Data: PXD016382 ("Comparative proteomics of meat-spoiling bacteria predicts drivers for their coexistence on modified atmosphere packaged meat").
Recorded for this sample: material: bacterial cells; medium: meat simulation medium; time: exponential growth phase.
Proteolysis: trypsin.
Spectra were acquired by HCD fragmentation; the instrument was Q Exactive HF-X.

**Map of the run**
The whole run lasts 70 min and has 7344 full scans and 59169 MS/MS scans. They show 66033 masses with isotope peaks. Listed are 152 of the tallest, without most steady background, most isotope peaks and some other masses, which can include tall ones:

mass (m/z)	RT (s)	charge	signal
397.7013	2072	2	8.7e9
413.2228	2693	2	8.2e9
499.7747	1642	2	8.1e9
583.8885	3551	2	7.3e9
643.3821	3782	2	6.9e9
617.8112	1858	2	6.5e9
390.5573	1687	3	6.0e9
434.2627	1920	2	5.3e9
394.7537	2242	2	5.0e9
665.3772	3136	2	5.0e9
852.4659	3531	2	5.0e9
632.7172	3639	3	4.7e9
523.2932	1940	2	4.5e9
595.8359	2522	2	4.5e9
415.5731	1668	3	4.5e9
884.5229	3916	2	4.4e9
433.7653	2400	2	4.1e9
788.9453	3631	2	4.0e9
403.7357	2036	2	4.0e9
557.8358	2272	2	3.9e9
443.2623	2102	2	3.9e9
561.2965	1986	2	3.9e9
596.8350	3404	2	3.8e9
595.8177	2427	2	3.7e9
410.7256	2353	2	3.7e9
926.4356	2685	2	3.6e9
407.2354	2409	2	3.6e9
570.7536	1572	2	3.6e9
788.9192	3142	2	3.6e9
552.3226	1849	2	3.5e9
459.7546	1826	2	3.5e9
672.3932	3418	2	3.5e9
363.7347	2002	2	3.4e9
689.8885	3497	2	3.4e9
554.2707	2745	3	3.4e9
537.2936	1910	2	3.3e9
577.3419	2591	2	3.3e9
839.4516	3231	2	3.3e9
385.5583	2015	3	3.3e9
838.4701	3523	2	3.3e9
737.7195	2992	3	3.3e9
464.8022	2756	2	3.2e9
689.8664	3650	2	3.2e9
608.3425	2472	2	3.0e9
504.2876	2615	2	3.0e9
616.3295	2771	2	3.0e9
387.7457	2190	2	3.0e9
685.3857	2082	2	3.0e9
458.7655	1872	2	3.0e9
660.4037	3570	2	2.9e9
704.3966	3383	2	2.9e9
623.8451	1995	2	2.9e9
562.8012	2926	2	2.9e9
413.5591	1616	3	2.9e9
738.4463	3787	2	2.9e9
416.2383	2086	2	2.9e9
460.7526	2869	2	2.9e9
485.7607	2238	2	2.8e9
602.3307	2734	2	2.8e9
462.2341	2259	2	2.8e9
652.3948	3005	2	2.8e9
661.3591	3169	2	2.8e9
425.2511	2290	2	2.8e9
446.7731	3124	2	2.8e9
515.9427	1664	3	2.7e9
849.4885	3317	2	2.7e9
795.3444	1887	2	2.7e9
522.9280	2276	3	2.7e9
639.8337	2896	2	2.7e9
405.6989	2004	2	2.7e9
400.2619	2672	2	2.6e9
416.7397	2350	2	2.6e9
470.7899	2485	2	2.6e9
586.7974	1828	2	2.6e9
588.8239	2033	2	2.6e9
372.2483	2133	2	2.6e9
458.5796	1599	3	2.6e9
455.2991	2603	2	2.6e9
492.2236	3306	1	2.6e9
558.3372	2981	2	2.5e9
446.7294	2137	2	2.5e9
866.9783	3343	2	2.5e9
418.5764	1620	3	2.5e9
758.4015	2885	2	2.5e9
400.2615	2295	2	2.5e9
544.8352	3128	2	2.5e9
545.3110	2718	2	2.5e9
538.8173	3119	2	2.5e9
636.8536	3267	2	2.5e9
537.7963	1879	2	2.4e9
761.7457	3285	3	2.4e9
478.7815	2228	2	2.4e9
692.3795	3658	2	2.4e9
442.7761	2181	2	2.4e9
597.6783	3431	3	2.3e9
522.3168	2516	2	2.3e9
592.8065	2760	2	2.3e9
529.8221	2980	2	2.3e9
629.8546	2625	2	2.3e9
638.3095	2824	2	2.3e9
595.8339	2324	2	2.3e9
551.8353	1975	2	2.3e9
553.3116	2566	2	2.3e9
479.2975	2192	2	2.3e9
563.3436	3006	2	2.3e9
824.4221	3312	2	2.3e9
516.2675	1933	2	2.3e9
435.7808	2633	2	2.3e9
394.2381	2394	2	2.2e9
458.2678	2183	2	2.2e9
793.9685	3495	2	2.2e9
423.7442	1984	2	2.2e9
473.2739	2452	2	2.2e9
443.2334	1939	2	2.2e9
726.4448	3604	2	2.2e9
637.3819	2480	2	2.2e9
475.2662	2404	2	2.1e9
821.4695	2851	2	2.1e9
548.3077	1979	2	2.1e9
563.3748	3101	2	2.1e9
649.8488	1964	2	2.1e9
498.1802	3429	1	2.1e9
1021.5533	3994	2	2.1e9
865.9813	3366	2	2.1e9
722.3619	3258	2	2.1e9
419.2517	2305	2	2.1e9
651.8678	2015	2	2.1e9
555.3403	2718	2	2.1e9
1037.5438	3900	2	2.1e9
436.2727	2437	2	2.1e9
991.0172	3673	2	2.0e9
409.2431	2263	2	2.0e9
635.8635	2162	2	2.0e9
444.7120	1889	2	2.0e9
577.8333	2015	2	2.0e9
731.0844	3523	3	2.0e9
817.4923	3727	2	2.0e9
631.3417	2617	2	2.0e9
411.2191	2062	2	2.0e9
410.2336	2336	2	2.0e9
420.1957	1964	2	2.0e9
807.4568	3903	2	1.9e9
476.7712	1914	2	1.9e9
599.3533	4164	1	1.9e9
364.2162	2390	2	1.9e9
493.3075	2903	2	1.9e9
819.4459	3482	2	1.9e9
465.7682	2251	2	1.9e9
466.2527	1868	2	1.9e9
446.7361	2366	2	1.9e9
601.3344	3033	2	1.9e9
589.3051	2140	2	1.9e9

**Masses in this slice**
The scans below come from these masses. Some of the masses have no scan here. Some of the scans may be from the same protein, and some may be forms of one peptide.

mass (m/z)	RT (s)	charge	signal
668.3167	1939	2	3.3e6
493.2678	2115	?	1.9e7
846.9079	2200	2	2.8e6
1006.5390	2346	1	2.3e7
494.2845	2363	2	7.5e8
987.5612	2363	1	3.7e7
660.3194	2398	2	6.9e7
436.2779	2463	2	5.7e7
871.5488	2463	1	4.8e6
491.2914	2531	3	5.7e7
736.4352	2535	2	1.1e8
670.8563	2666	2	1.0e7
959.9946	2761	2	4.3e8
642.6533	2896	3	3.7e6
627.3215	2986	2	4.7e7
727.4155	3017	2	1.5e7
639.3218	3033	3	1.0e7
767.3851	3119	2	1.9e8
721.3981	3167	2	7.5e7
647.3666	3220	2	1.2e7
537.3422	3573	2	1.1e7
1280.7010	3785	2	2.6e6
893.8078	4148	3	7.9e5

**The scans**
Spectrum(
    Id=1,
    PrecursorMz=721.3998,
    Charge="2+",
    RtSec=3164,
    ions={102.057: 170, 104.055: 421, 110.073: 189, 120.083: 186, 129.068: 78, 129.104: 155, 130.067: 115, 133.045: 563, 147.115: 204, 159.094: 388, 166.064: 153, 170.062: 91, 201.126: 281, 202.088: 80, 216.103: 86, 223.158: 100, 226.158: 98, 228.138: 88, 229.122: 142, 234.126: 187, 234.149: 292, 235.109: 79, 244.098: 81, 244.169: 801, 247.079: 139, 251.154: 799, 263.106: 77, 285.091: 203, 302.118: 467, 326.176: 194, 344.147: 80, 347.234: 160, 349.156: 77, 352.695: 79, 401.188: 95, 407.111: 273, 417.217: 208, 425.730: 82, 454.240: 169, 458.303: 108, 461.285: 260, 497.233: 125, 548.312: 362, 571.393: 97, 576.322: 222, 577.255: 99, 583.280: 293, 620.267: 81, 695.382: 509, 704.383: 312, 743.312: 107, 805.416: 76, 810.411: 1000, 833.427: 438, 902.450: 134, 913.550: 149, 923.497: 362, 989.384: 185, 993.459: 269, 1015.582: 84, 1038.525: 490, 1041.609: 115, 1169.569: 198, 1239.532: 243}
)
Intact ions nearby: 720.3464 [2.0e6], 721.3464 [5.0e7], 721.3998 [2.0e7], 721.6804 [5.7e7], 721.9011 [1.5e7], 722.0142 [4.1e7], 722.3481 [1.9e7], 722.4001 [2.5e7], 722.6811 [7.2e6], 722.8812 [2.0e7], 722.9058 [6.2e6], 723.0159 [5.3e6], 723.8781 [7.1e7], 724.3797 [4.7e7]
Assignment: WDVQNEVITIPK
Est. probability: 99%
Other contenders: nothing close
Protein: Aldo/keto reductase (pgoN, A0A1D2LJN4)
Identified fragments: immonium E (102.057) | y1-H2O (129.104) | y1 (147.115) | immonium W (159.094) | y2-H2O (226.158) | y2 (244.169) | b2 (302.118) | b3 (401.188) | y4 (458.303) | y5 (571.393) | y8 (913.550) | y9 (1041.609)
Probably co-isolated: LHPLDQEC[Carbamidomethyl]MDIDFSNLSK, 3+, precursor 721.34. Ions: y2 (234.149) | b2 (251.154) | y3 (347.234) | y5 (548.312) | b5 (576.322) | y6 (695.382) | b6 (704.383) | y7 (810.411) | b7 (833.427) | y8 (923.497) | b8 (993.459) | y9 (1038.525) | y10 (1169.569) | b10 (1239.532)

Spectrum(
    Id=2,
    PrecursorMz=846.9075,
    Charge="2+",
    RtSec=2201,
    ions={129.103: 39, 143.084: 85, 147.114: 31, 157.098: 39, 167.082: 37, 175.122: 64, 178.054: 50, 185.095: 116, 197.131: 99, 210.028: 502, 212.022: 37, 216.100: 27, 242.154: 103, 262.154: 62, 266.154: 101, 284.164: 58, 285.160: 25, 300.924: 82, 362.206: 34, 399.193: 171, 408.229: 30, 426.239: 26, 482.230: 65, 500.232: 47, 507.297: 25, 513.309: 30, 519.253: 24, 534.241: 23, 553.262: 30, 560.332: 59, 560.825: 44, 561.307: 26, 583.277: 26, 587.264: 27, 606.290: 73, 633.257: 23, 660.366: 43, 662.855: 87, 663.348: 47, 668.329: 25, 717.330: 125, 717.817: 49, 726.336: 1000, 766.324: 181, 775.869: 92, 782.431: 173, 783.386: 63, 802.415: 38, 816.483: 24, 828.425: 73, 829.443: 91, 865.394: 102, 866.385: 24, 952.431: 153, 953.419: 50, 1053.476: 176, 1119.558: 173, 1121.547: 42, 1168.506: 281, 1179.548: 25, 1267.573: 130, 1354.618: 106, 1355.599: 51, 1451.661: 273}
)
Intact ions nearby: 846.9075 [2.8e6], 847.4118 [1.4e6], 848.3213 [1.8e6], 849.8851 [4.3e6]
Assignment: AAVPSVDTSVC[Carbamidomethyl]SQESR
Est. probability: 99%
Other contenders: nothing close
Protein: Thiol peroxidase (tpx, A0A291KH58)
Identified fragments: b2 (143.084) | int(PS-CO) (157.098) | int(PS-H2O) (167.082) | y1 (175.122) | int(PS) (185.095) | int(VP) (197.131) | int(SQ) (216.100) | b3 (242.154) | y2 (262.154) | int(VPS-H2O) (266.154) | int(VPS) (284.164) | int(PSVD) (399.193) | b5-H2O (408.229) | b5 (426.239) | b6-H2O (507.297) | y4 (519.253) | y5 (606.290) | y13-H2O²⁺ (717.330) | y13-NH3²⁺ (717.817) | y13²⁺ (726.336) | y6 (766.324) | y14²⁺ (775.869) | b9 (828.425) | y7 (865.394) | y8 (952.431) | y9 (1053.476) | y10 (1168.506) | y11 (1267.573) | y12 (1354.618) | y13 (1451.661)

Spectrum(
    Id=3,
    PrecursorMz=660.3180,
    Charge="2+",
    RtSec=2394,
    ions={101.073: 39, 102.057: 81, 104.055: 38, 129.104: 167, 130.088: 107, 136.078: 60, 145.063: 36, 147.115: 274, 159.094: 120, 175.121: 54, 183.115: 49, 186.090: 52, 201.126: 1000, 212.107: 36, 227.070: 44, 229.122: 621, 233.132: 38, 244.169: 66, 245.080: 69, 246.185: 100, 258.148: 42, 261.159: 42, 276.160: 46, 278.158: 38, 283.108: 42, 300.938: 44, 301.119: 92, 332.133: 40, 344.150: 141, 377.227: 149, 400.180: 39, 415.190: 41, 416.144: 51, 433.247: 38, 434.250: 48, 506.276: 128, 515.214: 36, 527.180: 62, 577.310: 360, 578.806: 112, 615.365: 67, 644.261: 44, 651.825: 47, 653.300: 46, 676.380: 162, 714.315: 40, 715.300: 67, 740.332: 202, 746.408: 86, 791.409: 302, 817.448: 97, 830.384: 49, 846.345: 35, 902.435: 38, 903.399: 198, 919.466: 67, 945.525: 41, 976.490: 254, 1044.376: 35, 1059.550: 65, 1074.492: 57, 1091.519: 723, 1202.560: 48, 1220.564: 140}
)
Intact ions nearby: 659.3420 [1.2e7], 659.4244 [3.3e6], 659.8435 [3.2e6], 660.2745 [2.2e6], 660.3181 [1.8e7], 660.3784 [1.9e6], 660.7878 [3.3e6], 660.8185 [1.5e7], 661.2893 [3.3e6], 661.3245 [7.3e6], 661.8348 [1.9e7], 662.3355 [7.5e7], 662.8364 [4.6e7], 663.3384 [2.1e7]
Assignment: VEDGQDVAEMVK
Est. probability: 99%
Other contenders: nothing close
Protein: Aldo/keto reductase (pgoN, A0A1D2LJN4)
Identified fragments: immonium Q (101.073) | immonium E (102.057) | immonium M (104.055) | y1-H2O (129.104) | y1-NH3 (130.088) | y1 (147.115) | int(GQ) (186.090) | a2 (201.126) | int(ED-H2O) (227.070) | b2 (229.122) | int(ED) (245.080) | y2 (246.185) | int(DGQ) (301.119) | int(AEM) (332.133) | b3 (344.150) | y3 (377.227) | int(DVAE) (415.190) | int(DGQD) (416.144) | y4 (506.276) | y5 (577.310) | b6 (644.261) | y6 (676.380) | y7 (791.409) | y8-NH3 (902.435) | y8 (919.466) | y9 (976.490) | y10-NH3 (1074.492) | y10 (1091.519) | y11-H2O (1202.560) | y11 (1220.564)
Probably co-isolated: YPNQAMAQLAGR, 2+, precursor 660.34. Ions: y1 (175.121) | y6 (615.365) | y7 (746.408) | y8 (817.448) | y10 (1059.550)

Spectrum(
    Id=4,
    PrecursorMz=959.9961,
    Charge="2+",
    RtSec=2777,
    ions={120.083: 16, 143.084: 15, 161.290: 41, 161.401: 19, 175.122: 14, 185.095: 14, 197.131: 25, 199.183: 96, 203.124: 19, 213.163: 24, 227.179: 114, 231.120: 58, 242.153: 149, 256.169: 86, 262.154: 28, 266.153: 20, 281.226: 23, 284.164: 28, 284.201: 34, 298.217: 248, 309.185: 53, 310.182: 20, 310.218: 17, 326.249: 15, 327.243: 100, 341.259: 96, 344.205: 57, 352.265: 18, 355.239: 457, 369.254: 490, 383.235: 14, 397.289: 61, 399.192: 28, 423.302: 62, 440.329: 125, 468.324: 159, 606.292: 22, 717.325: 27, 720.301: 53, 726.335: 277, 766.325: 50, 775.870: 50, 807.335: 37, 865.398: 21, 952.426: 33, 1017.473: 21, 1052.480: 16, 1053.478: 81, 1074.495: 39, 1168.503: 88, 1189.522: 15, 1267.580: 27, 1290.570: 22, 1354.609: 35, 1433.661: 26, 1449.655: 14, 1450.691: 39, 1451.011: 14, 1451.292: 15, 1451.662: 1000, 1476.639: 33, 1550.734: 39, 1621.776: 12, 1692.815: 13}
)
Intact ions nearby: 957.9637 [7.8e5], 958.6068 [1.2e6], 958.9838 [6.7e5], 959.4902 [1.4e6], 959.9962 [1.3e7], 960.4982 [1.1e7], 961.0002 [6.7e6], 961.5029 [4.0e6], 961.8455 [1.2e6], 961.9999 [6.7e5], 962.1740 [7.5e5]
Against scan 2, this peptide measures about 226.18 Da heavier. The peaks in common include scan 2's y8, y9, y10, y11, y12, y13, y13²⁺ and y14²⁺. Shifted by that mass: that scan's b2 to 369.254 (b4 here), b3 to 468.324 (b5 here).
Assignment: LIAAVPSVDTSVC[Carbamidomethyl]SQESR
Est. probability: 99%
Other contenders: nothing close
Protein: Thiol peroxidase (tpx, A0A291KH58)
Identified fragments: int(AA) (143.084) | y1 (175.122) | int(PS) (185.095) | int(VP) (197.131) | a2 (199.183) | b2 (227.179) | int(AAV) (242.153) | int(IAA) (256.169) | y2 (262.154) | int(VPS-H2O) (266.153) | int(VPS) (284.164) | b3 (298.217) | a4 (341.259) | int(IAAV) (355.239) | b4 (369.254) | int(VPSV) (383.235) | int(PSVD) (399.192) | a5 (440.329) | b5 (468.324) | y5 (606.292) | y13-H2O²⁺ (717.325) | y13²⁺ (726.335) | y6 (766.325) | y14²⁺ (775.870) | y7 (865.398) | y8 (952.426) | y9 (1053.478) | y10 (1168.503) | y11 (1267.580) | y12 (1354.609) | y13-H2O (1433.661) | y13 (1451.662) | y14 (1550.734) | y15 (1621.776) | y16 (1692.815)
Probably co-isolated: MVIVGETDGPISPC[Carbamidomethyl]GAC[Carbamidomethyl]R, 2+, precursor 959.96. Ions: b2 (231.120) | b3 (344.205) | y6 (720.301) | y7 (807.335) | y9 (1017.473) | y10 (1074.495) | y11 (1189.522) | y12 (1290.570) | y14 (1476.639)

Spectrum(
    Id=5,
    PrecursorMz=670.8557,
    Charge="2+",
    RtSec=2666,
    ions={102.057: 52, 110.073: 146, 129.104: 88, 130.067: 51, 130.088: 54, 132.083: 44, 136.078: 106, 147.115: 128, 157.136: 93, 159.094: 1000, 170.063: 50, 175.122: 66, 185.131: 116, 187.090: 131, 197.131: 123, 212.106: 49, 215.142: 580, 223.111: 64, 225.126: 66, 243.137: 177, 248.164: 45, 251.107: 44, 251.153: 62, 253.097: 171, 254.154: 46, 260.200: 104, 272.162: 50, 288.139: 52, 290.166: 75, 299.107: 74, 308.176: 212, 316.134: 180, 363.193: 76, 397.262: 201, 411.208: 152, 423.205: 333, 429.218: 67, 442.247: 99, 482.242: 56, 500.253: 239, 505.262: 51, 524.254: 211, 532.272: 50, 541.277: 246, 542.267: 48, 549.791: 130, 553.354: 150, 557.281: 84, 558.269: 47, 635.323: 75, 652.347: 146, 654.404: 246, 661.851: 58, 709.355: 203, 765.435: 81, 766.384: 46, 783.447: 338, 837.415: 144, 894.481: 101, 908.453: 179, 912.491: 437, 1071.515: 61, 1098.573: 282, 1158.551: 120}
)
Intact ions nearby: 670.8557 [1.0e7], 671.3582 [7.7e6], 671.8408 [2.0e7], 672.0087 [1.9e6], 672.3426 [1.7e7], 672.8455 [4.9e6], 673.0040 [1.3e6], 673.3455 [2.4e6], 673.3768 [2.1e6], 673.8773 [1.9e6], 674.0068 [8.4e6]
Assignment: ELWEETGVHLK
Est. probability: 99%
Other contenders: nothing close
Protein: NUDIX domain-containing protein (CNY62_11455, A0A1D2KHC3)
Identified fragments: a1 (102.057) | immonium H (110.073) | y1-H2O (129.104) | y1-NH3 (130.088) | y1 (147.115) | immonium W (159.094) | a2 (215.142) | b2-H2O (225.126) | b2 (243.137) | int(HL) (251.153) | y2 (260.200) | int(WE-CO) (288.139) | int(WE) (316.134) | y3 (397.262) | b3-H2O (411.208) | b3 (429.218) | y9-NH3²⁺ (541.277) | y9²⁺ (549.791) | y5 (553.354) | b4 (558.269) | y6 (654.404) | precursor-H2O²⁺ (661.851) | y7-H2O (765.435) | y7 (783.447) | y8-H2O (894.481) | y8 (912.491) | y9 (1098.573)
Probably co-isolated: IASYAQGFAQMR, 2+, precursor 671.84. Ions: y1 (175.122) | b2 (185.131) | y4 (505.262) | y6 (709.355) | y7 (837.415) | y8 (908.453) | y9 (1071.515) | y10 (1158.551)

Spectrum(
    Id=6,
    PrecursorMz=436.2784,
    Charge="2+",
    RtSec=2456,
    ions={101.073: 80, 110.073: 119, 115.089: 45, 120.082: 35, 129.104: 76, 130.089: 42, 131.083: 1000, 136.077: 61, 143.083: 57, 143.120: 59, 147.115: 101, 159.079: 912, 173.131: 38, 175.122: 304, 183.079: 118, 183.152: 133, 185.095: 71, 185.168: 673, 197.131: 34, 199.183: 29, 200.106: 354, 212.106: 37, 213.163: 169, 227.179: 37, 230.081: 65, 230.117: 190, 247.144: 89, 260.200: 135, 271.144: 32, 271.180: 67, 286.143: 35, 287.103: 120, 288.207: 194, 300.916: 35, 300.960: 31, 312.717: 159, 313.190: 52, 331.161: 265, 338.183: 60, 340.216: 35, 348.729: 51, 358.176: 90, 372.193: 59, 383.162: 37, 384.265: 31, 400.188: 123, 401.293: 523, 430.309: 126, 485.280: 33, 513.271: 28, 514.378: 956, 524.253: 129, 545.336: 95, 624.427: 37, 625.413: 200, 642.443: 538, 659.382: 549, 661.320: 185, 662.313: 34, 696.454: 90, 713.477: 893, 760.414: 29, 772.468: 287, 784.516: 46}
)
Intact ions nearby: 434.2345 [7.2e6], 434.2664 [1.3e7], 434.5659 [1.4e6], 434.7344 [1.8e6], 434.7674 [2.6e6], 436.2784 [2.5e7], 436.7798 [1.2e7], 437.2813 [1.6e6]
Assignment: SAAQIILR
Est. probability: 99%
Other contenders: nothing close
Protein: Aldo/keto reductase (pgoN, A0A1D2LJN4)
Identified fragments: immonium Q (101.073) | int(AA-CO) (115.089) | a2 (131.083) | int(AA) (143.083) | b2 (159.079) | y1 (175.122) | int(II-CO) (199.183) | int(AQ) (200.106) | b3-H2O (212.106) | int(II) (227.179) | b3 (230.117) | int(AAQ) (271.144) | y2-NH3 (271.180) | y2 (288.207) | int(AQI) (313.190) | y6-NH3²⁺ (348.729) | b4 (358.176) | y3-NH3 (384.265) | y3 (401.293) | y4 (514.378) | y5-NH3 (625.413) | y5 (642.443) | y6-NH3 (696.454) | y6 (713.477) | y7 (784.516)

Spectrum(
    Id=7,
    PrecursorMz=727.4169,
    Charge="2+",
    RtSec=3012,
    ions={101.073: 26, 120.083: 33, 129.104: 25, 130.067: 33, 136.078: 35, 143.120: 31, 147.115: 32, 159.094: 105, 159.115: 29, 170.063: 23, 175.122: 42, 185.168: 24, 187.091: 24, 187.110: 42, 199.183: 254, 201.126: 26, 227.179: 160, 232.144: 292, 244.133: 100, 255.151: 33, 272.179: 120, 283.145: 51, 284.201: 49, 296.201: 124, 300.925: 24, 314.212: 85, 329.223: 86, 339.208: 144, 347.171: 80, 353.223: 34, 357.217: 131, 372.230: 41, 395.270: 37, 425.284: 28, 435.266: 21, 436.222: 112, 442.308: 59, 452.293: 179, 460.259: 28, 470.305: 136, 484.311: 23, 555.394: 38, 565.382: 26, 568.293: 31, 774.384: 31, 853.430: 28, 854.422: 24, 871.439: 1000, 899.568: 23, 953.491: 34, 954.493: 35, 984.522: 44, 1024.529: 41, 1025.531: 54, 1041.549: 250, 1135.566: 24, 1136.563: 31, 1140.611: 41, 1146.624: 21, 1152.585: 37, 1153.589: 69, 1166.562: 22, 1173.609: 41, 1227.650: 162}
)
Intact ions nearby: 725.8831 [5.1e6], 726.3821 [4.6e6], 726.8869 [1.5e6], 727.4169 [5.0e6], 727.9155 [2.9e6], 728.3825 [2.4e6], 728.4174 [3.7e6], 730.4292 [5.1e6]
Assignment: LISVGIPGQEIN[Deamidated]GR
Est. probability: 99%
Other contenders: nothing close
Protein: Putative transcriptional regulator/sugar kinase, ROK familly (BTBSAS_50114, A0A1D2LPF9)
Identified fragments: immonium Q (101.073) | int(SV-CO) (159.115) | y1 (175.122) | int(SV) (187.110) | a2 (199.183) | int(IS) (201.126) | b2 (227.179) | y2 (232.144) | int(SVG) (244.133) | int(PGQ) (283.145) | b3-H2O (296.201) | b3 (314.212) | y3 (347.171) | int(ISVG) (357.217) | b4-H2O (395.270) | y8²⁺ (436.222) | a5 (442.308) | b5-H2O (452.293) | y4 (460.259) | b5 (470.305) | b6-H2O (565.382) | y7 (774.384) | y8-H2O (853.430) | y8-NH3 (854.422) | y8 (871.439) | y9 (984.522) | y10-NH3 (1024.529) | y10 (1041.549) | y11 (1140.611) | y12 (1227.650)

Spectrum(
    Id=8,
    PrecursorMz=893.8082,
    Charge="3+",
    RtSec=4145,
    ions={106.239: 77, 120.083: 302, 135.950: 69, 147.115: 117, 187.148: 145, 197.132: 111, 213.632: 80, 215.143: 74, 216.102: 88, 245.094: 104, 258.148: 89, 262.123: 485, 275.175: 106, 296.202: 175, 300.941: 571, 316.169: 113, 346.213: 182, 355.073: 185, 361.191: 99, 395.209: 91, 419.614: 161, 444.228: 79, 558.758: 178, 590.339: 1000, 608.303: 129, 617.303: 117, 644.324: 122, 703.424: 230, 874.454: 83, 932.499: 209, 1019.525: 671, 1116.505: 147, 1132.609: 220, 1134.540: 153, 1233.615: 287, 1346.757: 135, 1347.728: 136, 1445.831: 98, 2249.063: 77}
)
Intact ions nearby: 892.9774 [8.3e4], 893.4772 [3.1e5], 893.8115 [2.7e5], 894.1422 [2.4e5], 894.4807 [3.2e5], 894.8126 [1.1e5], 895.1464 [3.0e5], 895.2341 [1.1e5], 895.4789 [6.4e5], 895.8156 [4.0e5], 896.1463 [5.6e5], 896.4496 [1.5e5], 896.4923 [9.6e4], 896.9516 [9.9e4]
Assignment: FNVDGGSLENTVVLTISNDLPFAQK with an M+1 precursor
Est. probability: 90%
Other contenders: nothing close
Protein: Thiol peroxidase (tpx, A0A291KH58)
Identified fragments: immonium F (120.083) | y1 (147.115) | int(LT-CO) (187.148) | int(LT-H2O) (197.132) | int(LT) (215.143) | int(NT) (216.102) | b2-NH3 (245.094) | y2-NH3 (258.148) | b2 (262.123) | y2 (275.175) | int(PFA) (316.169) | y3 (346.213) | b3 (361.191) | int(PFAQ) (444.228) | y5 (590.339) | y6 (703.424) | y8 (932.499) | y9 (1019.525) | b11-H2O (1116.505) | y10 (1132.609) | b11 (1134.540) | y12 (1346.757) | y13 (1445.831)

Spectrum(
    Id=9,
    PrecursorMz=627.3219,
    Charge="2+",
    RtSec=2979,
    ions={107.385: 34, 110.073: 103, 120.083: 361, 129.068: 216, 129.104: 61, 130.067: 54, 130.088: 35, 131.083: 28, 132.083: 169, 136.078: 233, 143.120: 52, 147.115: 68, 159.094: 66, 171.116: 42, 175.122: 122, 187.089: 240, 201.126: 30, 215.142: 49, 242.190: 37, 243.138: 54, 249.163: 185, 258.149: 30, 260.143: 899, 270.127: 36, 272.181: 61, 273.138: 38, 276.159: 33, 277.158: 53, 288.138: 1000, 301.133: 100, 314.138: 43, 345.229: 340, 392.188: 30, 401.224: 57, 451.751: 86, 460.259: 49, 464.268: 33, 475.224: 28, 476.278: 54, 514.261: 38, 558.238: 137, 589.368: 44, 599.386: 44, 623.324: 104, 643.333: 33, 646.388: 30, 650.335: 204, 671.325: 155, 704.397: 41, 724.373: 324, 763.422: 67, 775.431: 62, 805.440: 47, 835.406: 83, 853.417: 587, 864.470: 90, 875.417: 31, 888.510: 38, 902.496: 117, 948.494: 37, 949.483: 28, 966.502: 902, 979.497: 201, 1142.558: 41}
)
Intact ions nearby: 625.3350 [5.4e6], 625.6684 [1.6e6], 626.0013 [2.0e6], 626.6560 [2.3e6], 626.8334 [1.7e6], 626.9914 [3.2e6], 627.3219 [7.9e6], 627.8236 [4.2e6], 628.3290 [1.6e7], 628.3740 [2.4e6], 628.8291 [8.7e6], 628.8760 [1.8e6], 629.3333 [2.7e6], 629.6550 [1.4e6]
Assignment: TWIETYDGLR
Est. probability: 99%
Other contenders: nothing close
Protein: Acyl-CoA thioesterase (yneP, A0A1D2KRE0)
Identified fragments: immonium Y (136.078) | int(GL-CO) (143.120) | immonium W (159.094) | int(GL) (171.116) | y1 (175.122) | int(IE-CO) (215.142) | int(IE) (243.138) | a2 (260.143) | b2-H2O (270.127) | b2 (288.138) | y3 (345.229) | b3 (401.224) | y4 (460.259) | y5 (623.324) | y6 (724.373) | y7-H2O (835.406) | y7 (853.417) | y8-H2O (948.494) | y8-NH3 (949.483) | y8 (966.502)

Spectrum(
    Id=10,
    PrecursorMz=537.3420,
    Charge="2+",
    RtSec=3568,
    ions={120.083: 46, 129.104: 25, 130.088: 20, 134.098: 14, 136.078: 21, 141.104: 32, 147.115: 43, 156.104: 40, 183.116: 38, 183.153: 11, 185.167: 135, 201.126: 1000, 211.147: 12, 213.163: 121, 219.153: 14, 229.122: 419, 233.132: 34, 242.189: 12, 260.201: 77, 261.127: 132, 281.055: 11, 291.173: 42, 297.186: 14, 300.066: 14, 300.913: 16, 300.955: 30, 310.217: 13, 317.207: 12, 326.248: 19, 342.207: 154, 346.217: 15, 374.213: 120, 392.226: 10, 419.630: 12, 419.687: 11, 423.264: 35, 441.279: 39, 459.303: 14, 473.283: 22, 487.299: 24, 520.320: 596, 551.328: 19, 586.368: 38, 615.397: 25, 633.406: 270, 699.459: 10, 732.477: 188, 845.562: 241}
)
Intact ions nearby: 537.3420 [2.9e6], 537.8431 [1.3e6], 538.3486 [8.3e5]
Assignment: DILVIPYIK
Est. probability: 99%
Other contenders: nothing close
Protein: NUDIX domain-containing protein (CNY62_11455, A0A1D2KHC3)
Identified fragments: y1-H2O (129.104) | y1-NH3 (130.088) | immonium Y (136.078) | y1 (147.115) | int(IP-CO) (183.153) | int(LV-CO) (185.167) | a2 (201.126) | int(IP) (211.147) | int(LV) (213.163) | b2 (229.122) | int(PY-CO) (233.132) | y2-H2O (242.189) | y2 (260.201) | int(PY) (261.127) | int(VIP) (310.217) | y5²⁺ (317.207) | int(ILV) (326.248) | b3 (342.207) | int(IPY) (374.213) | y3 (423.264) | b4 (441.279) | int(VIPY) (473.283) | int(IPYI) (487.299) | y4 (520.320) | y5 (633.406) | y6 (732.477) | y7 (845.562)

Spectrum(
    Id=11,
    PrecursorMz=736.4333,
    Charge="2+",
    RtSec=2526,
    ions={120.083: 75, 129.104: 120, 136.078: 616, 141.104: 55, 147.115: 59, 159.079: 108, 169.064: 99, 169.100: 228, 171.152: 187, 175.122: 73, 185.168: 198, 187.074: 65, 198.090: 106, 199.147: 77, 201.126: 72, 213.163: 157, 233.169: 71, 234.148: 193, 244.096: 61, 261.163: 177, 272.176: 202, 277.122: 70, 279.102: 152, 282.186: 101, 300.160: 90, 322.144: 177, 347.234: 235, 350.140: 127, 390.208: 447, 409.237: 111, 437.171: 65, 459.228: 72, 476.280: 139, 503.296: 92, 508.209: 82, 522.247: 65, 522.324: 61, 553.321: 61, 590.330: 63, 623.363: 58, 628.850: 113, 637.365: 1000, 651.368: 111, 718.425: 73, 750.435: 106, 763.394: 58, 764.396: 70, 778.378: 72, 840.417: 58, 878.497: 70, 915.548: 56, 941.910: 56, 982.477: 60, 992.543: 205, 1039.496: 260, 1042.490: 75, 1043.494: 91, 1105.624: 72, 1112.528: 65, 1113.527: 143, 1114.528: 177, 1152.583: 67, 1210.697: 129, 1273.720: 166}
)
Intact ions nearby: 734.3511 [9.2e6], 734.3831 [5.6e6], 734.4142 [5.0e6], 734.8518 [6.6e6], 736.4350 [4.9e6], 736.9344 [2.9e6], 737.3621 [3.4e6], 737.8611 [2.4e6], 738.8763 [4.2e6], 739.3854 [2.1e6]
Assignment: VVPAINQVELHPR
Est. probability: 99%
Other contenders: nothing close
Protein: Aldo/keto reductase (pgoN, A0A1D2LJN4)
Identified fragments: a2 (171.152) | y1 (175.122) | b2 (199.147) | y2 (272.176) | int(PAI) (282.186) | y3 (409.237) | y4 (522.324) | y9²⁺ (553.321) | int(PAINQV) (623.363) | y11-NH3²⁺ (628.850) | y11²⁺ (637.365) | y5 (651.368) | y6 (750.435) | y7 (878.497) | y8 (992.543) | y9 (1105.624) | y11 (1273.720)
Probably co-isolated: SAYIGGFDSTSNVR, 2+, precursor 737.36. Ions: b2 (159.079) | b3 (322.144) | y7 (778.378) | y9 (982.477) | y10 (1039.496) | y11 (1152.583)

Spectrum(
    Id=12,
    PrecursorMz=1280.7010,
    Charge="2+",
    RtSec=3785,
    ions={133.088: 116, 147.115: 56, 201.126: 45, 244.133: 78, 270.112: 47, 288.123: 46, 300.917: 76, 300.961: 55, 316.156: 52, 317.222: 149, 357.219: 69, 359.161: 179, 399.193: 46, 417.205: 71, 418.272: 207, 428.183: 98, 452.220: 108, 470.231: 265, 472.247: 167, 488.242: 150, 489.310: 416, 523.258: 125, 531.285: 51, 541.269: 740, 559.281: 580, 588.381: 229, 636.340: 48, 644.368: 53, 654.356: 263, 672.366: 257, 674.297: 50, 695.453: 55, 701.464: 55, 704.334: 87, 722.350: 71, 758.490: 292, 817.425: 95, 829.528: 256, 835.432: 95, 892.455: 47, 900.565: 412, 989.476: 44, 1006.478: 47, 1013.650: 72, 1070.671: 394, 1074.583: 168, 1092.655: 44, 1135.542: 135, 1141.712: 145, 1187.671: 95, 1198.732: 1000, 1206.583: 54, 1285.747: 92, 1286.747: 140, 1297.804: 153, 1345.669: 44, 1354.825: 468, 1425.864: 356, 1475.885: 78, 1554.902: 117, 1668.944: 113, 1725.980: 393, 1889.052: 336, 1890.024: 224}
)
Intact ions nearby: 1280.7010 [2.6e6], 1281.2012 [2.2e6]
Assignment: SIDTAAIYGNEAGVGAGIAAGLVATGLK
Est. probability: 99%
Other contenders: nothing close
Protein: Aldo/keto reductase (pgoN, A0A1D2LJN4)
Identified fragments: y1 (147.115) | b2 (201.126) | int(TAA) (244.133) | int(DTA-H2O) (270.112) | int(DTA) (288.123) | b3 (316.156) | y3 (317.222) | int(TAAI) (357.219) | int(DTAA) (359.161) | b4-H2O (399.193) | b4 (417.205) | y4 (418.272) | b5-H2O (470.231) | b5 (488.242) | y5 (489.310) | a6 (531.285) | b6-H2O (541.269) | b6 (559.281) | y6 (588.381) | a7 (644.368) | b7-H2O (654.356) | b7 (672.366) | y7 (701.464) | y8 (758.490) | b8-H2O (817.425) | y9 (829.528) | b8 (835.432) | b9 (892.455) | y10 (900.565) | b10-NH3 (989.476) | y11 (1013.650) | y12 (1070.671) | b11 (1135.542) | y13 (1141.712) | y14 (1198.732) | b12 (1206.583) | y15 (1297.804) | y16 (1354.825) | y17 (1425.864) | y18 (1554.902) | y19 (1668.944) | y20 (1725.980) | y21 (1889.052)

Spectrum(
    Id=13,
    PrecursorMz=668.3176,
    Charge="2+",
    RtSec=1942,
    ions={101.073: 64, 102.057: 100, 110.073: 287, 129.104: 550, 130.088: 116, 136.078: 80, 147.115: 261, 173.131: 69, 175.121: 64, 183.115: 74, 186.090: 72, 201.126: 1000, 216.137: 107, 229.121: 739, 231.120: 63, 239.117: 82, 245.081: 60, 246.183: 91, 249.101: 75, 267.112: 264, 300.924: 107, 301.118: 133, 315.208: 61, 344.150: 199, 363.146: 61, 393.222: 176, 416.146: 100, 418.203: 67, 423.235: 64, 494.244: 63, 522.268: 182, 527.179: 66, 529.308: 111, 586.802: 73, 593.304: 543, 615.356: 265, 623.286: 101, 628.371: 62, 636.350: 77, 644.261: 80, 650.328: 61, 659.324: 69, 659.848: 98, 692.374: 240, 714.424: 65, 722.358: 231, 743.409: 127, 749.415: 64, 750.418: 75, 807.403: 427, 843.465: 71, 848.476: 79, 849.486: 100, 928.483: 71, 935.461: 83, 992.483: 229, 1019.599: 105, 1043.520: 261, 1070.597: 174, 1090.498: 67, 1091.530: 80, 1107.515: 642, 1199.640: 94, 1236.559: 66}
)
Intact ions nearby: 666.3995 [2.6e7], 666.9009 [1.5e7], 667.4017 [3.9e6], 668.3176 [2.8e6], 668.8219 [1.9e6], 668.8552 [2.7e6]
Compared with scan 3, this peptide measures about 16.00 Da heavier. Shared peaks include scan 3's b2, b3, b6, y1 and y2. Moved by the same mass: that scan's y3 to 393.222, y4 to 522.268, y5 to 593.304, y6 to 692.374, y7 to 807.403.
Assignment: VEDGQDVAEM[Oxidation]VK
Est. probability: 99%
Other contenders: nothing close
Protein: Aldo/keto reductase (pgoN, A0A1D2LJN4)
Identified fragments: immonium Q (101.073) | immonium E (102.057) | y1-H2O (129.104) | y1-NH3 (130.088) | y1 (147.115) | int(GQ) (186.090) | a2 (201.126) | b2 (229.121) | int(ED) (245.081) | y2 (246.183) | int(DGQ) (301.118) | b3 (344.150) | y3 (393.222) | int(DGQD) (416.146) | y4 (522.268) | y5-CH4SO (529.308) | y5 (593.304) | y6-CH4SO (628.371) | b6 (644.261) | y6 (692.374) | y7-CH4SO (743.409) | y7 (807.403) | y9-CH4SO (928.483) | y8 (935.461) | y9 (992.483) | y10-CH4SO (1043.520) | y10 (1107.515) | y11 (1236.559)

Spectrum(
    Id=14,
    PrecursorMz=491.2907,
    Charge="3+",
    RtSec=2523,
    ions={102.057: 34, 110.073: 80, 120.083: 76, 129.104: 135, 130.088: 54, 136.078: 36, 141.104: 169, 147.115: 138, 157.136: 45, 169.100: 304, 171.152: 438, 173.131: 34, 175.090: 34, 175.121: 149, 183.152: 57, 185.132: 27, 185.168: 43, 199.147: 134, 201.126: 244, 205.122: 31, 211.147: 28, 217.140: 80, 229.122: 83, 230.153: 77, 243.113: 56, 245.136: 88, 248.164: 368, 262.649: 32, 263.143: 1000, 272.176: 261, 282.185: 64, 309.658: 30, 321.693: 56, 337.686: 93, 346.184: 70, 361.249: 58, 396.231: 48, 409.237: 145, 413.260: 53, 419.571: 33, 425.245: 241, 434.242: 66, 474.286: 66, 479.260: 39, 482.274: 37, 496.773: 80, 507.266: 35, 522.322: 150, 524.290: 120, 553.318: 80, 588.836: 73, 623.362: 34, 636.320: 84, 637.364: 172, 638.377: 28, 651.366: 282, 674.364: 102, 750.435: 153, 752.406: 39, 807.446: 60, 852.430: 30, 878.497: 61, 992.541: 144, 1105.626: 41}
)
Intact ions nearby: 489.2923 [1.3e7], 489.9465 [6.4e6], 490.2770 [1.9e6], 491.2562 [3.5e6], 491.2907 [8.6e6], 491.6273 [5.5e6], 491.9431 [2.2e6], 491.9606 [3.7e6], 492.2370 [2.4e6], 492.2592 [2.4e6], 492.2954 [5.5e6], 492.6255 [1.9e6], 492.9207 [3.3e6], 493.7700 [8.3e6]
The same neutral mass as scan 11, in a different charge state and at about the same time. Shared peaks include scan 11's y4, y5, y6, y7, y8, y9, y9²⁺ and y11²⁺.
Assignment: VVPAINQVELHPR
Est. probability: 99%
Other contenders: nothing close
Protein: Aldo/keto reductase (pgoN, A0A1D2LJN4)
Identified fragments: immonium E (102.057) | immonium H (110.073) | a2 (171.152) | y1 (175.121) | b2 (199.147) | y3²⁺ (205.122) | y2 (272.176) | int(PAI) (282.185) | int(PAIN) (396.231) | y3 (409.237) | y11³⁺ (425.245) | y8²⁺ (496.773) | y4 (522.322) | int(PAINQ) (524.290) | y9²⁺ (553.318) | y10²⁺ (588.836) | int(PAINQV) (623.362) | y11²⁺ (637.364) | y5 (651.366) | y6 (750.435) | y7 (878.497) | y8 (992.541) | y9 (1105.626)

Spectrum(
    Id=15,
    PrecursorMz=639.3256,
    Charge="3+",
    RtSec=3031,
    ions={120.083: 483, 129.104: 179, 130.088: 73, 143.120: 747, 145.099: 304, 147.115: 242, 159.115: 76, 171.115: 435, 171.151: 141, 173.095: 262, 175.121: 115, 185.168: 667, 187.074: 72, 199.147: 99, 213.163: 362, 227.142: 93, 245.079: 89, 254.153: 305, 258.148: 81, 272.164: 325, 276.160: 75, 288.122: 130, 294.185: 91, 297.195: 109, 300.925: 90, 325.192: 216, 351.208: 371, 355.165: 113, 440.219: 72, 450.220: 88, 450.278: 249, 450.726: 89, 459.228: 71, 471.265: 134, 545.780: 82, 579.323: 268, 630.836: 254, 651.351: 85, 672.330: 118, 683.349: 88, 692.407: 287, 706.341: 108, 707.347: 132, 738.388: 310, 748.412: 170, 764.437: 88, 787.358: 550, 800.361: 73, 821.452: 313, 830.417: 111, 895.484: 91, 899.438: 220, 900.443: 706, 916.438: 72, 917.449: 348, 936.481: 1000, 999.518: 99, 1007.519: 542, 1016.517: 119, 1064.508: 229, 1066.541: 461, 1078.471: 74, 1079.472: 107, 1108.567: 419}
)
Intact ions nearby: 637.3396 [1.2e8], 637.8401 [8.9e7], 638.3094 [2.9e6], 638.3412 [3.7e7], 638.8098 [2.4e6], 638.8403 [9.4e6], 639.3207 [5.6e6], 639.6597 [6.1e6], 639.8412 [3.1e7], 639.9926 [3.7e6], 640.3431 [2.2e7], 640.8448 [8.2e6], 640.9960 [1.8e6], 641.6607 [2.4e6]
Assignment: VGDKAPDFSVLDN[Ammonia-loss]GLEEK
Est. probability: 70%
Other contenders: none of these, 30%
Protein: Thiol peroxidase (tpx, A0A291KH58), if the peptide is right
Identified fragments: immonium F (120.083) | a2 (129.104) | y1-NH3 (130.088) | y1 (147.115) | y2-H2O (258.148) | y2 (276.160) | int(KAP) (297.195) | b9-H2O²⁺ (450.220) | y8²⁺ (450.726) | b9²⁺ (459.228) | b5 (471.265) | y6 (672.330) | b7 (683.349) | y7 (787.358) | b8 (830.417) | b9-H2O (899.438) | y8 (900.443) | b9 (917.449) | y9 (999.518) | b10 (1016.517)

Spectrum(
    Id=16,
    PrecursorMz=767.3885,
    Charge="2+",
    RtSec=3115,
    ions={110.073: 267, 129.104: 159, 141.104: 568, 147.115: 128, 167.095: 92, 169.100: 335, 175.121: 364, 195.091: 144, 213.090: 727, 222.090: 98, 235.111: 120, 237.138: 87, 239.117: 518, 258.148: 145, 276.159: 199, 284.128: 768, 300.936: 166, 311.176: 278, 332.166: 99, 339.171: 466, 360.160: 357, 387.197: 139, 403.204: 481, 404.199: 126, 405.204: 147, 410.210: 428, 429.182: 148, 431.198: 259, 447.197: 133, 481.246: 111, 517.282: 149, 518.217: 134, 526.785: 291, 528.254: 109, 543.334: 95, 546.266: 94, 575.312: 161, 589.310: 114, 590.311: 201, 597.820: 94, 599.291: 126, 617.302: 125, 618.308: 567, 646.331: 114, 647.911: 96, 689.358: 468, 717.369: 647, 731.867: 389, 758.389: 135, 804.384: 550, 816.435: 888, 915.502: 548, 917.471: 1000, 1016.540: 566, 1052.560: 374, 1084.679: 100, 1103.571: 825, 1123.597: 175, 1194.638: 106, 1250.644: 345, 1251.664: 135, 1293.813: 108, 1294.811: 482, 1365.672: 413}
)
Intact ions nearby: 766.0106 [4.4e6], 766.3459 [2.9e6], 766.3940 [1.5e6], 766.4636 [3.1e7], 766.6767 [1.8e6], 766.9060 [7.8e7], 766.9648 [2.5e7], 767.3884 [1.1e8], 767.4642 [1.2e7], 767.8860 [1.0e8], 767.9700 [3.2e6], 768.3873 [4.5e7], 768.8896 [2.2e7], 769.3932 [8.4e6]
Assignment: APDFSVLDNGLEEK
Est. probability: 99%
Other contenders: nothing close
Protein: Thiol peroxidase (tpx, A0A291KH58)
Identified fragments: y1-H2O (129.104) | a2 (141.104) | y1 (147.115) | b2 (169.100) | int(PD) (213.090) | int(FS) (235.111) | y2-H2O (258.148) | y2 (276.159) | b3 (284.128) | int(PDF) (360.160) | y3-H2O (387.197) | a4 (403.204) | y3 (405.204) | b4 (431.198) | int(PDFS) (447.197) | int(PDFSV) (546.266) | y5 (575.312) | a6 (589.310) | b6-H2O (599.291) | b6 (617.302) | y6 (689.358) | y13²⁺ (731.867) | y7 (804.384) | y8 (917.471) | y9 (1016.540) | y10 (1103.571) | y11 (1250.644) | y12 (1365.672)

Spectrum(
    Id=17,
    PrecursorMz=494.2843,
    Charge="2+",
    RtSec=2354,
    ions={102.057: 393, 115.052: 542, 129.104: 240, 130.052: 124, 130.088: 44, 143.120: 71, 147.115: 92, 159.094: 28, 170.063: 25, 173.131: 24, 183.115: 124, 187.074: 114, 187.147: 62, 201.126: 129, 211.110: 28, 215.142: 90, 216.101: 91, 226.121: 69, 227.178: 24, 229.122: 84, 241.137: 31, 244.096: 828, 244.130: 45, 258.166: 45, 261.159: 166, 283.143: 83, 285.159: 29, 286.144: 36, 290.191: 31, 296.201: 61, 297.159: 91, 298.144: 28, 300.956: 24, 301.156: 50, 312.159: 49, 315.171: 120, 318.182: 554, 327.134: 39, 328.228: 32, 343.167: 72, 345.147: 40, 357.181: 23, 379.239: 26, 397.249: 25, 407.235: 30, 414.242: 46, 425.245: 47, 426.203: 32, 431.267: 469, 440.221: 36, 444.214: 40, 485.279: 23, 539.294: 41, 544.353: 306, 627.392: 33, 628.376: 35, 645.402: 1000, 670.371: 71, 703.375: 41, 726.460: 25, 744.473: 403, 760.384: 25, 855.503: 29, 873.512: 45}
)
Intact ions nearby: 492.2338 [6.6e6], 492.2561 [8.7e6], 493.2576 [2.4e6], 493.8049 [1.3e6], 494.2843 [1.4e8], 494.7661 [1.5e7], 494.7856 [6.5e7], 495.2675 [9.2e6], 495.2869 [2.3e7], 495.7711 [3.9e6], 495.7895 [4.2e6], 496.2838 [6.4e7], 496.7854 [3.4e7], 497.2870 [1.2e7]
Assignment: GGEVTLLGNK
Est. probability: 99%
Other contenders: nothing close
Protein: Thiol peroxidase (tpx, A0A291KH58)
Identified fragments: immonium E (102.057) | b2 (115.052) | y1-H2O (129.104) | y1-NH3 (130.088) | y1 (147.115) | int(VT-CO) (173.131) | int(VT-H2O) (183.115) | int(GE) (187.074) | int(TL-CO) (187.147) | int(VT) (201.126) | int(EV-H2O) (211.110) | int(TL) (215.142) | a3 (216.101) | int(LL) (227.178) | int(EV) (229.122) | b3 (244.096) | y2-NH3 (244.130) | y2 (261.159) | int(LGN) (285.159) | int(GEV) (286.144) | y3-NH3 (301.156) | a4 (315.171) | y3 (318.182) | int(TLL) (328.228) | b4 (343.167) | y4-NH3 (414.242) | b5-H2O (426.203) | y4 (431.267) | b5 (444.214) | precursor-H2O²⁺ (485.279) | b6-H2O (539.294) | y5 (544.353) | y6-H2O (627.392) | y6-NH3 (628.376) | y6 (645.402) | y7-H2O (726.460) | y7 (744.473) | y8-H2O (855.503) | y8 (873.512)

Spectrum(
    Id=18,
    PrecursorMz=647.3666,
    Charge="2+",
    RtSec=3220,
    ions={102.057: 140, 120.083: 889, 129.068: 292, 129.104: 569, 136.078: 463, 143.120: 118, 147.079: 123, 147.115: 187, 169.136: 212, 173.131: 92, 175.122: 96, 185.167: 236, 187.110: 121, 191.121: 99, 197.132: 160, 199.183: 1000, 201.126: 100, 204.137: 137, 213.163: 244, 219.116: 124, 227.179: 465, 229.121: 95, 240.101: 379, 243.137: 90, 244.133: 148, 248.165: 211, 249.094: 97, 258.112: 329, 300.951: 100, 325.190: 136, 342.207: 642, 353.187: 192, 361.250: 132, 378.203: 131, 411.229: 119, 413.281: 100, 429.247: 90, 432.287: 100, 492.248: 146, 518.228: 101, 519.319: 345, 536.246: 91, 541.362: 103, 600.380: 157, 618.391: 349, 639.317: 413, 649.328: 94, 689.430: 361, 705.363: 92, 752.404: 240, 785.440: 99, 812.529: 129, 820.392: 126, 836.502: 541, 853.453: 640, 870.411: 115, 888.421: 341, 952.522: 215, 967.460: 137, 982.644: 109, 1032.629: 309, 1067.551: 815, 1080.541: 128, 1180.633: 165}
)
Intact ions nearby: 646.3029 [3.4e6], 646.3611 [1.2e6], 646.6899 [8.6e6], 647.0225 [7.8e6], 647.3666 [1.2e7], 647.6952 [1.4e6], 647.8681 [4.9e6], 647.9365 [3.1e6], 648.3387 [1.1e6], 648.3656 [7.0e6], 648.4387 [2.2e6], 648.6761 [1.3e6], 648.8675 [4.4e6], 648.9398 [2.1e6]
Assignment: ILDVTIFNSGSK
Est. probability: 98%
Other contenders: nothing close
Protein: Zinc ribbon domain-containing protein (CNY62_00425, A0A1D2K2M3)
Identified fragments: immonium F (120.083) | y1-H2O (129.104) | y1 (147.115) | a2 (199.183) | b2 (227.179) | b3 (342.207) | y4 (378.203) | y5 (492.248) | y6 (639.317) | y7 (752.404) | y8 (853.453) | y9 (952.522) | y10 (1067.551) | y11 (1180.633)

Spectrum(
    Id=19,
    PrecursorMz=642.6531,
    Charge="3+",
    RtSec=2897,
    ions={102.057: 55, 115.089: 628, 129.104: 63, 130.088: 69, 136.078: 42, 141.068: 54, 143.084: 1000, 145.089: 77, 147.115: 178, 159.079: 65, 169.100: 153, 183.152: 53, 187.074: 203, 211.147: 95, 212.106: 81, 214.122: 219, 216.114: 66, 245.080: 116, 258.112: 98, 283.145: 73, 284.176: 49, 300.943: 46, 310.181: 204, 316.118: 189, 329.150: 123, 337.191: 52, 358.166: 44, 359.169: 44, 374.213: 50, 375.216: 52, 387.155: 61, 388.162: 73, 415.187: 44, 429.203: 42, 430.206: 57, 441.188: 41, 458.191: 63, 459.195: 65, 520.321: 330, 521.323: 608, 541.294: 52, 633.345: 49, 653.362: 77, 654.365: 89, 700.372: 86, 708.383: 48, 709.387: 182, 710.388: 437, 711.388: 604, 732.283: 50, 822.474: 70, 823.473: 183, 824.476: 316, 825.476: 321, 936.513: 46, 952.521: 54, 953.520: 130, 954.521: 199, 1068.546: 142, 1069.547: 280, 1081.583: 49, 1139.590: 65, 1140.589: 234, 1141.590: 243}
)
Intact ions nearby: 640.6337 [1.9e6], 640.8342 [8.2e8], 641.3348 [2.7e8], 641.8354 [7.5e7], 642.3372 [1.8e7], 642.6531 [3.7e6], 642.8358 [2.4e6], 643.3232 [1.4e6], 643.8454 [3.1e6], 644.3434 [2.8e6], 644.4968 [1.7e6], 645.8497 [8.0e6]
Assignment: [Carbamidomethyl]-WC[Carbamidomethyl]AAEGLPNAVTLSDHK
Est. probability: 40%
Other contenders: none of these, 60%
Protein: Thiol peroxidase (tpx, A0A291KH58), if the peptide is right
Identified fragments: immonium E (102.057) | y1-H2O (129.104) | y1-NH3 (130.088) | y1 (147.115) | a1 (216.114) | y2 (284.176) | y10²⁺ (541.294) | y6 (700.372) | b6 (732.283) | y10 (1081.583)

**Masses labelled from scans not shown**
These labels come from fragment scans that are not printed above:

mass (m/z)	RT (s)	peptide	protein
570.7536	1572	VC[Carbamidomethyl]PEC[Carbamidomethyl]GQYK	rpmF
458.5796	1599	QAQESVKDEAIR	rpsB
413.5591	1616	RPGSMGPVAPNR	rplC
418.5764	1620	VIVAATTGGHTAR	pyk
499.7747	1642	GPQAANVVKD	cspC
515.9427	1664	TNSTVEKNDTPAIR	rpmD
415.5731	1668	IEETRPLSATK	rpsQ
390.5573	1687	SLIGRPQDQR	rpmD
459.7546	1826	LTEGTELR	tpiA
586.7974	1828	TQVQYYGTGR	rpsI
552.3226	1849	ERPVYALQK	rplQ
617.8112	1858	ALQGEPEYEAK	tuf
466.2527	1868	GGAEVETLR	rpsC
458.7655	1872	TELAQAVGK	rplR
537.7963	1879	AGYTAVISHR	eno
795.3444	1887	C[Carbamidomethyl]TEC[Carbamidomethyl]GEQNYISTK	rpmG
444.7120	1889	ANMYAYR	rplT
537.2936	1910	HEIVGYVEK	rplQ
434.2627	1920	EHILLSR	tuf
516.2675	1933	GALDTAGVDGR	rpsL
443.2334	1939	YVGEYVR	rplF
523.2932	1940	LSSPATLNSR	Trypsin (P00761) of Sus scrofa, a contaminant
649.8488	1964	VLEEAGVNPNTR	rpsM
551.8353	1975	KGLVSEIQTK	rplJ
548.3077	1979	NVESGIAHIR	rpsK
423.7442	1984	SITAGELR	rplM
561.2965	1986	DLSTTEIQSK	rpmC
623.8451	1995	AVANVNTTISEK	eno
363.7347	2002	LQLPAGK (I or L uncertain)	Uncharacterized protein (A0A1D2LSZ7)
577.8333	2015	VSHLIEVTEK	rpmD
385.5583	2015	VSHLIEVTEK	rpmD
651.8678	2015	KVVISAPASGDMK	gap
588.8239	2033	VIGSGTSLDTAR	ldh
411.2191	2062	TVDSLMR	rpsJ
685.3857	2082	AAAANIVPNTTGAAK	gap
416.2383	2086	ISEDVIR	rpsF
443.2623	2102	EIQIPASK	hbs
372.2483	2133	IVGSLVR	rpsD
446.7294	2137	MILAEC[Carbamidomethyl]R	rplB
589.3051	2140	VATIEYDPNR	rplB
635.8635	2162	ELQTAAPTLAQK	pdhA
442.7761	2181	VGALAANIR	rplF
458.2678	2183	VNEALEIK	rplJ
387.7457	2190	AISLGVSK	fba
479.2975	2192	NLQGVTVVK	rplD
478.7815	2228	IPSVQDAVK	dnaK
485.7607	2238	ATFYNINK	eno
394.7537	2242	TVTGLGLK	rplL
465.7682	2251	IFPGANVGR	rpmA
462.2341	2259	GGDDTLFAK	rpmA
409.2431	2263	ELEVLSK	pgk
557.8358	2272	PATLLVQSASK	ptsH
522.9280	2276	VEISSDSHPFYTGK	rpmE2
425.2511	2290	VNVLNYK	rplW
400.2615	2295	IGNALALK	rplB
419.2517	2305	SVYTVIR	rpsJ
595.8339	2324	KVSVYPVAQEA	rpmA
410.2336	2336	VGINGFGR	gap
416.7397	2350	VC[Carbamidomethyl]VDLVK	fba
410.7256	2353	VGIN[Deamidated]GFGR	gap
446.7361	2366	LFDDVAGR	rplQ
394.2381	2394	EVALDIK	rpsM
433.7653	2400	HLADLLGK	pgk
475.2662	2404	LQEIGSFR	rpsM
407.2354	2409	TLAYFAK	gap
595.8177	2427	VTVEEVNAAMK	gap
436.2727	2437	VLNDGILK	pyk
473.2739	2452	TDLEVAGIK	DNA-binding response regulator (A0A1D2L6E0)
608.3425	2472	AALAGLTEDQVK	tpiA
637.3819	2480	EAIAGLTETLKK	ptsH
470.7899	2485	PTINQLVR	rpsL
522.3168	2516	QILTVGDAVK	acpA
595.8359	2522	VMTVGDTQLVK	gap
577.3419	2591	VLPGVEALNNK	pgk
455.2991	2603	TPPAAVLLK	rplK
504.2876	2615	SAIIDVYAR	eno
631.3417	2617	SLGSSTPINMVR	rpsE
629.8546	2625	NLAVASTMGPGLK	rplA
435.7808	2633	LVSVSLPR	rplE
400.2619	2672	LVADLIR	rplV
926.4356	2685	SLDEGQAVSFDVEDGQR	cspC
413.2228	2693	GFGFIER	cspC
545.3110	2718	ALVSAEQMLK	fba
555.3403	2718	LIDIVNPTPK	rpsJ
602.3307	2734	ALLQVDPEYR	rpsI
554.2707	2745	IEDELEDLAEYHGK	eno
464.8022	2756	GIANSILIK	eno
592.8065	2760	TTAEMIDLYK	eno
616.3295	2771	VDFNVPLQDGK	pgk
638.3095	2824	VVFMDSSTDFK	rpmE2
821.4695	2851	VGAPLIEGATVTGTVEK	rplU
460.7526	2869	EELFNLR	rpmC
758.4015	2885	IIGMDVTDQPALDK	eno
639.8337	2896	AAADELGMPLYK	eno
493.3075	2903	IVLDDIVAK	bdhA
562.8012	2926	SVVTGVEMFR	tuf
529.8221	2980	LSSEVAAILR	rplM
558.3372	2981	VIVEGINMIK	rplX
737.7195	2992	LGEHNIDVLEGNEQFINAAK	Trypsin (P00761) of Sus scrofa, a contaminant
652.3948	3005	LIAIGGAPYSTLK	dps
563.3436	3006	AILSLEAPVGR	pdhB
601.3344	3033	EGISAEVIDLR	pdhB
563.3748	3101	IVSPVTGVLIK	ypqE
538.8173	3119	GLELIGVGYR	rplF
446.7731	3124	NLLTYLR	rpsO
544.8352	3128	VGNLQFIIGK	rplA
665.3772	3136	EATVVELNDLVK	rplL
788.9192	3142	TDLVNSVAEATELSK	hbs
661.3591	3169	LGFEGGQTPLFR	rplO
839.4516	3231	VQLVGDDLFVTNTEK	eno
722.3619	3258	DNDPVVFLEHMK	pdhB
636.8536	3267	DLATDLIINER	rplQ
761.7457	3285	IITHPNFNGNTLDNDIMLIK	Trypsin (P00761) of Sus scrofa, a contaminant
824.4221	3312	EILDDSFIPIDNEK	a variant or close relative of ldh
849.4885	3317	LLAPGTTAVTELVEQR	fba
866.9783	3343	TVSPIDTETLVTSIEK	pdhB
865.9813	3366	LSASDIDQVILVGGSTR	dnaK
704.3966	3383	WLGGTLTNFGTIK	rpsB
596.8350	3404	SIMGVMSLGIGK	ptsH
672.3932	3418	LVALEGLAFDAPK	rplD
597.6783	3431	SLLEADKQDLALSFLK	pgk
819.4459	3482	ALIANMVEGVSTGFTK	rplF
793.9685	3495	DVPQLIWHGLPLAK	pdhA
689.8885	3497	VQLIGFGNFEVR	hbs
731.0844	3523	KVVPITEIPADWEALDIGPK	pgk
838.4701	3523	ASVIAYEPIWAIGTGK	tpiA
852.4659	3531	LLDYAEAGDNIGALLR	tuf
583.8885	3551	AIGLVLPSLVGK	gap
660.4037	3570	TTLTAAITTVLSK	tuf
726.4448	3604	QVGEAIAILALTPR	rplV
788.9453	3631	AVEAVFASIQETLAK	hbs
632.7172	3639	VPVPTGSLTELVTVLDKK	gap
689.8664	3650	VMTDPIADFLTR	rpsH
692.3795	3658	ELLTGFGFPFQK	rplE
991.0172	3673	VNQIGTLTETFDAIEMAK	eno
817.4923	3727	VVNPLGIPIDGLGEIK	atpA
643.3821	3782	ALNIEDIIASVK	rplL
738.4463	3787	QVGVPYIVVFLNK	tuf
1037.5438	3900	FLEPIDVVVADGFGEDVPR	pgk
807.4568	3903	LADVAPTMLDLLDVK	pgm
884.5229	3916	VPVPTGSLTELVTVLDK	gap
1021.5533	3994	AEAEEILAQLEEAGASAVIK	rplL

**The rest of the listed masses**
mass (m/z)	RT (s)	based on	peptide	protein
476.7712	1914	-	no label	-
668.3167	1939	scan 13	VEDGQDVAEM[Oxidation]VK	pgoN
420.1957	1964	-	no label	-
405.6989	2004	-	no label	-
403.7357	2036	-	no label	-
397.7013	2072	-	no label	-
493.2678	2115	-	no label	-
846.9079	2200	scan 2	AAVPSVDTSVC[Carbamidomethyl]SQESR	tpx
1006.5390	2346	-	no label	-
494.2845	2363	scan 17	GGEVTLLGNK	tpx
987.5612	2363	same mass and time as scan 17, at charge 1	GGEVTLLGNK	tpx
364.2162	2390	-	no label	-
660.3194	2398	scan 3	VEDGQDVAEMVK	pgoN
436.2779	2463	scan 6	SAAQIILR	pgoN
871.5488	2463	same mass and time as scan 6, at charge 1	SAAQIILR	pgoN
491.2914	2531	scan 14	VVPAINQVELHPR	pgoN
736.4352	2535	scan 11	VVPAINQVELHPR	pgoN
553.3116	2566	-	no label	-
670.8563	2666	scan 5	ELWEETGVHLK	NUDIX domain-containing protein (A0A1D2KHC3)
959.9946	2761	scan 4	LIAAVPSVDTSVC[Carbamidomethyl]SQESR	tpx
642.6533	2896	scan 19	[Carbamidomethyl]-WC[Carbamidomethyl]AAEGLPNAVTLSDHK (only a guess)	tpx, if the peptide is right
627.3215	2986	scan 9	TWIETYDGLR	yneP
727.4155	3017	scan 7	LISVGIPGQEIN[Deamidated]GR	Putative transcriptional regulator/sugar kinase, ROK familly (A0A1D2LPF9)
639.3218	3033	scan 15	VGDKAPDFSVLDN[Ammonia-loss]GLEEK (uncertain)	tpx, if the peptide is right
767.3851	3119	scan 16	APDFSVLDNGLEEK	tpx
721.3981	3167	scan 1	WDVQNEVITIPK	pgoN
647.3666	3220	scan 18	ILDVTIFNSGSK	Zinc ribbon domain-containing protein (A0A1D2K2M3)
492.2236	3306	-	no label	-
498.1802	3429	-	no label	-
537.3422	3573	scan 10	DILVIPYIK	NUDIX domain-containing protein (A0A1D2KHC3)
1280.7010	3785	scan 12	SIDTAAIYGNEAGVGAGIAAGLVATGLK	pgoN
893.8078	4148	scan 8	FNVDGGSLENTVVLTISNDLPFAQK with an M+1 precursor	tpx
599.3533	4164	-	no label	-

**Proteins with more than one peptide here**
- Scans 1, 3, 6, 11, 12, 13 and 14: 5 peptides of Aldo/keto reductase (pgoN, A0A1D2LJN4). These scans cover residues 27-38, 47-74, 161-173 and 217-236 of its 281 residues.
- Scans 2, 4, 8, 16 and 17: 5 peptides of Thiol peroxidase (tpx, A0A291KH58). These scans cover residues 9-18, 25-38, 49-66 and 68-92 of its 166 residues. Scans 15 and 19 may belong here too.
- Scans 5 and 10: 2 peptides of NUDIX domain-containing protein (CNY62_11455, A0A1D2KHC3). These scans cover residues 27-35 and 69-79 of its 164 residues.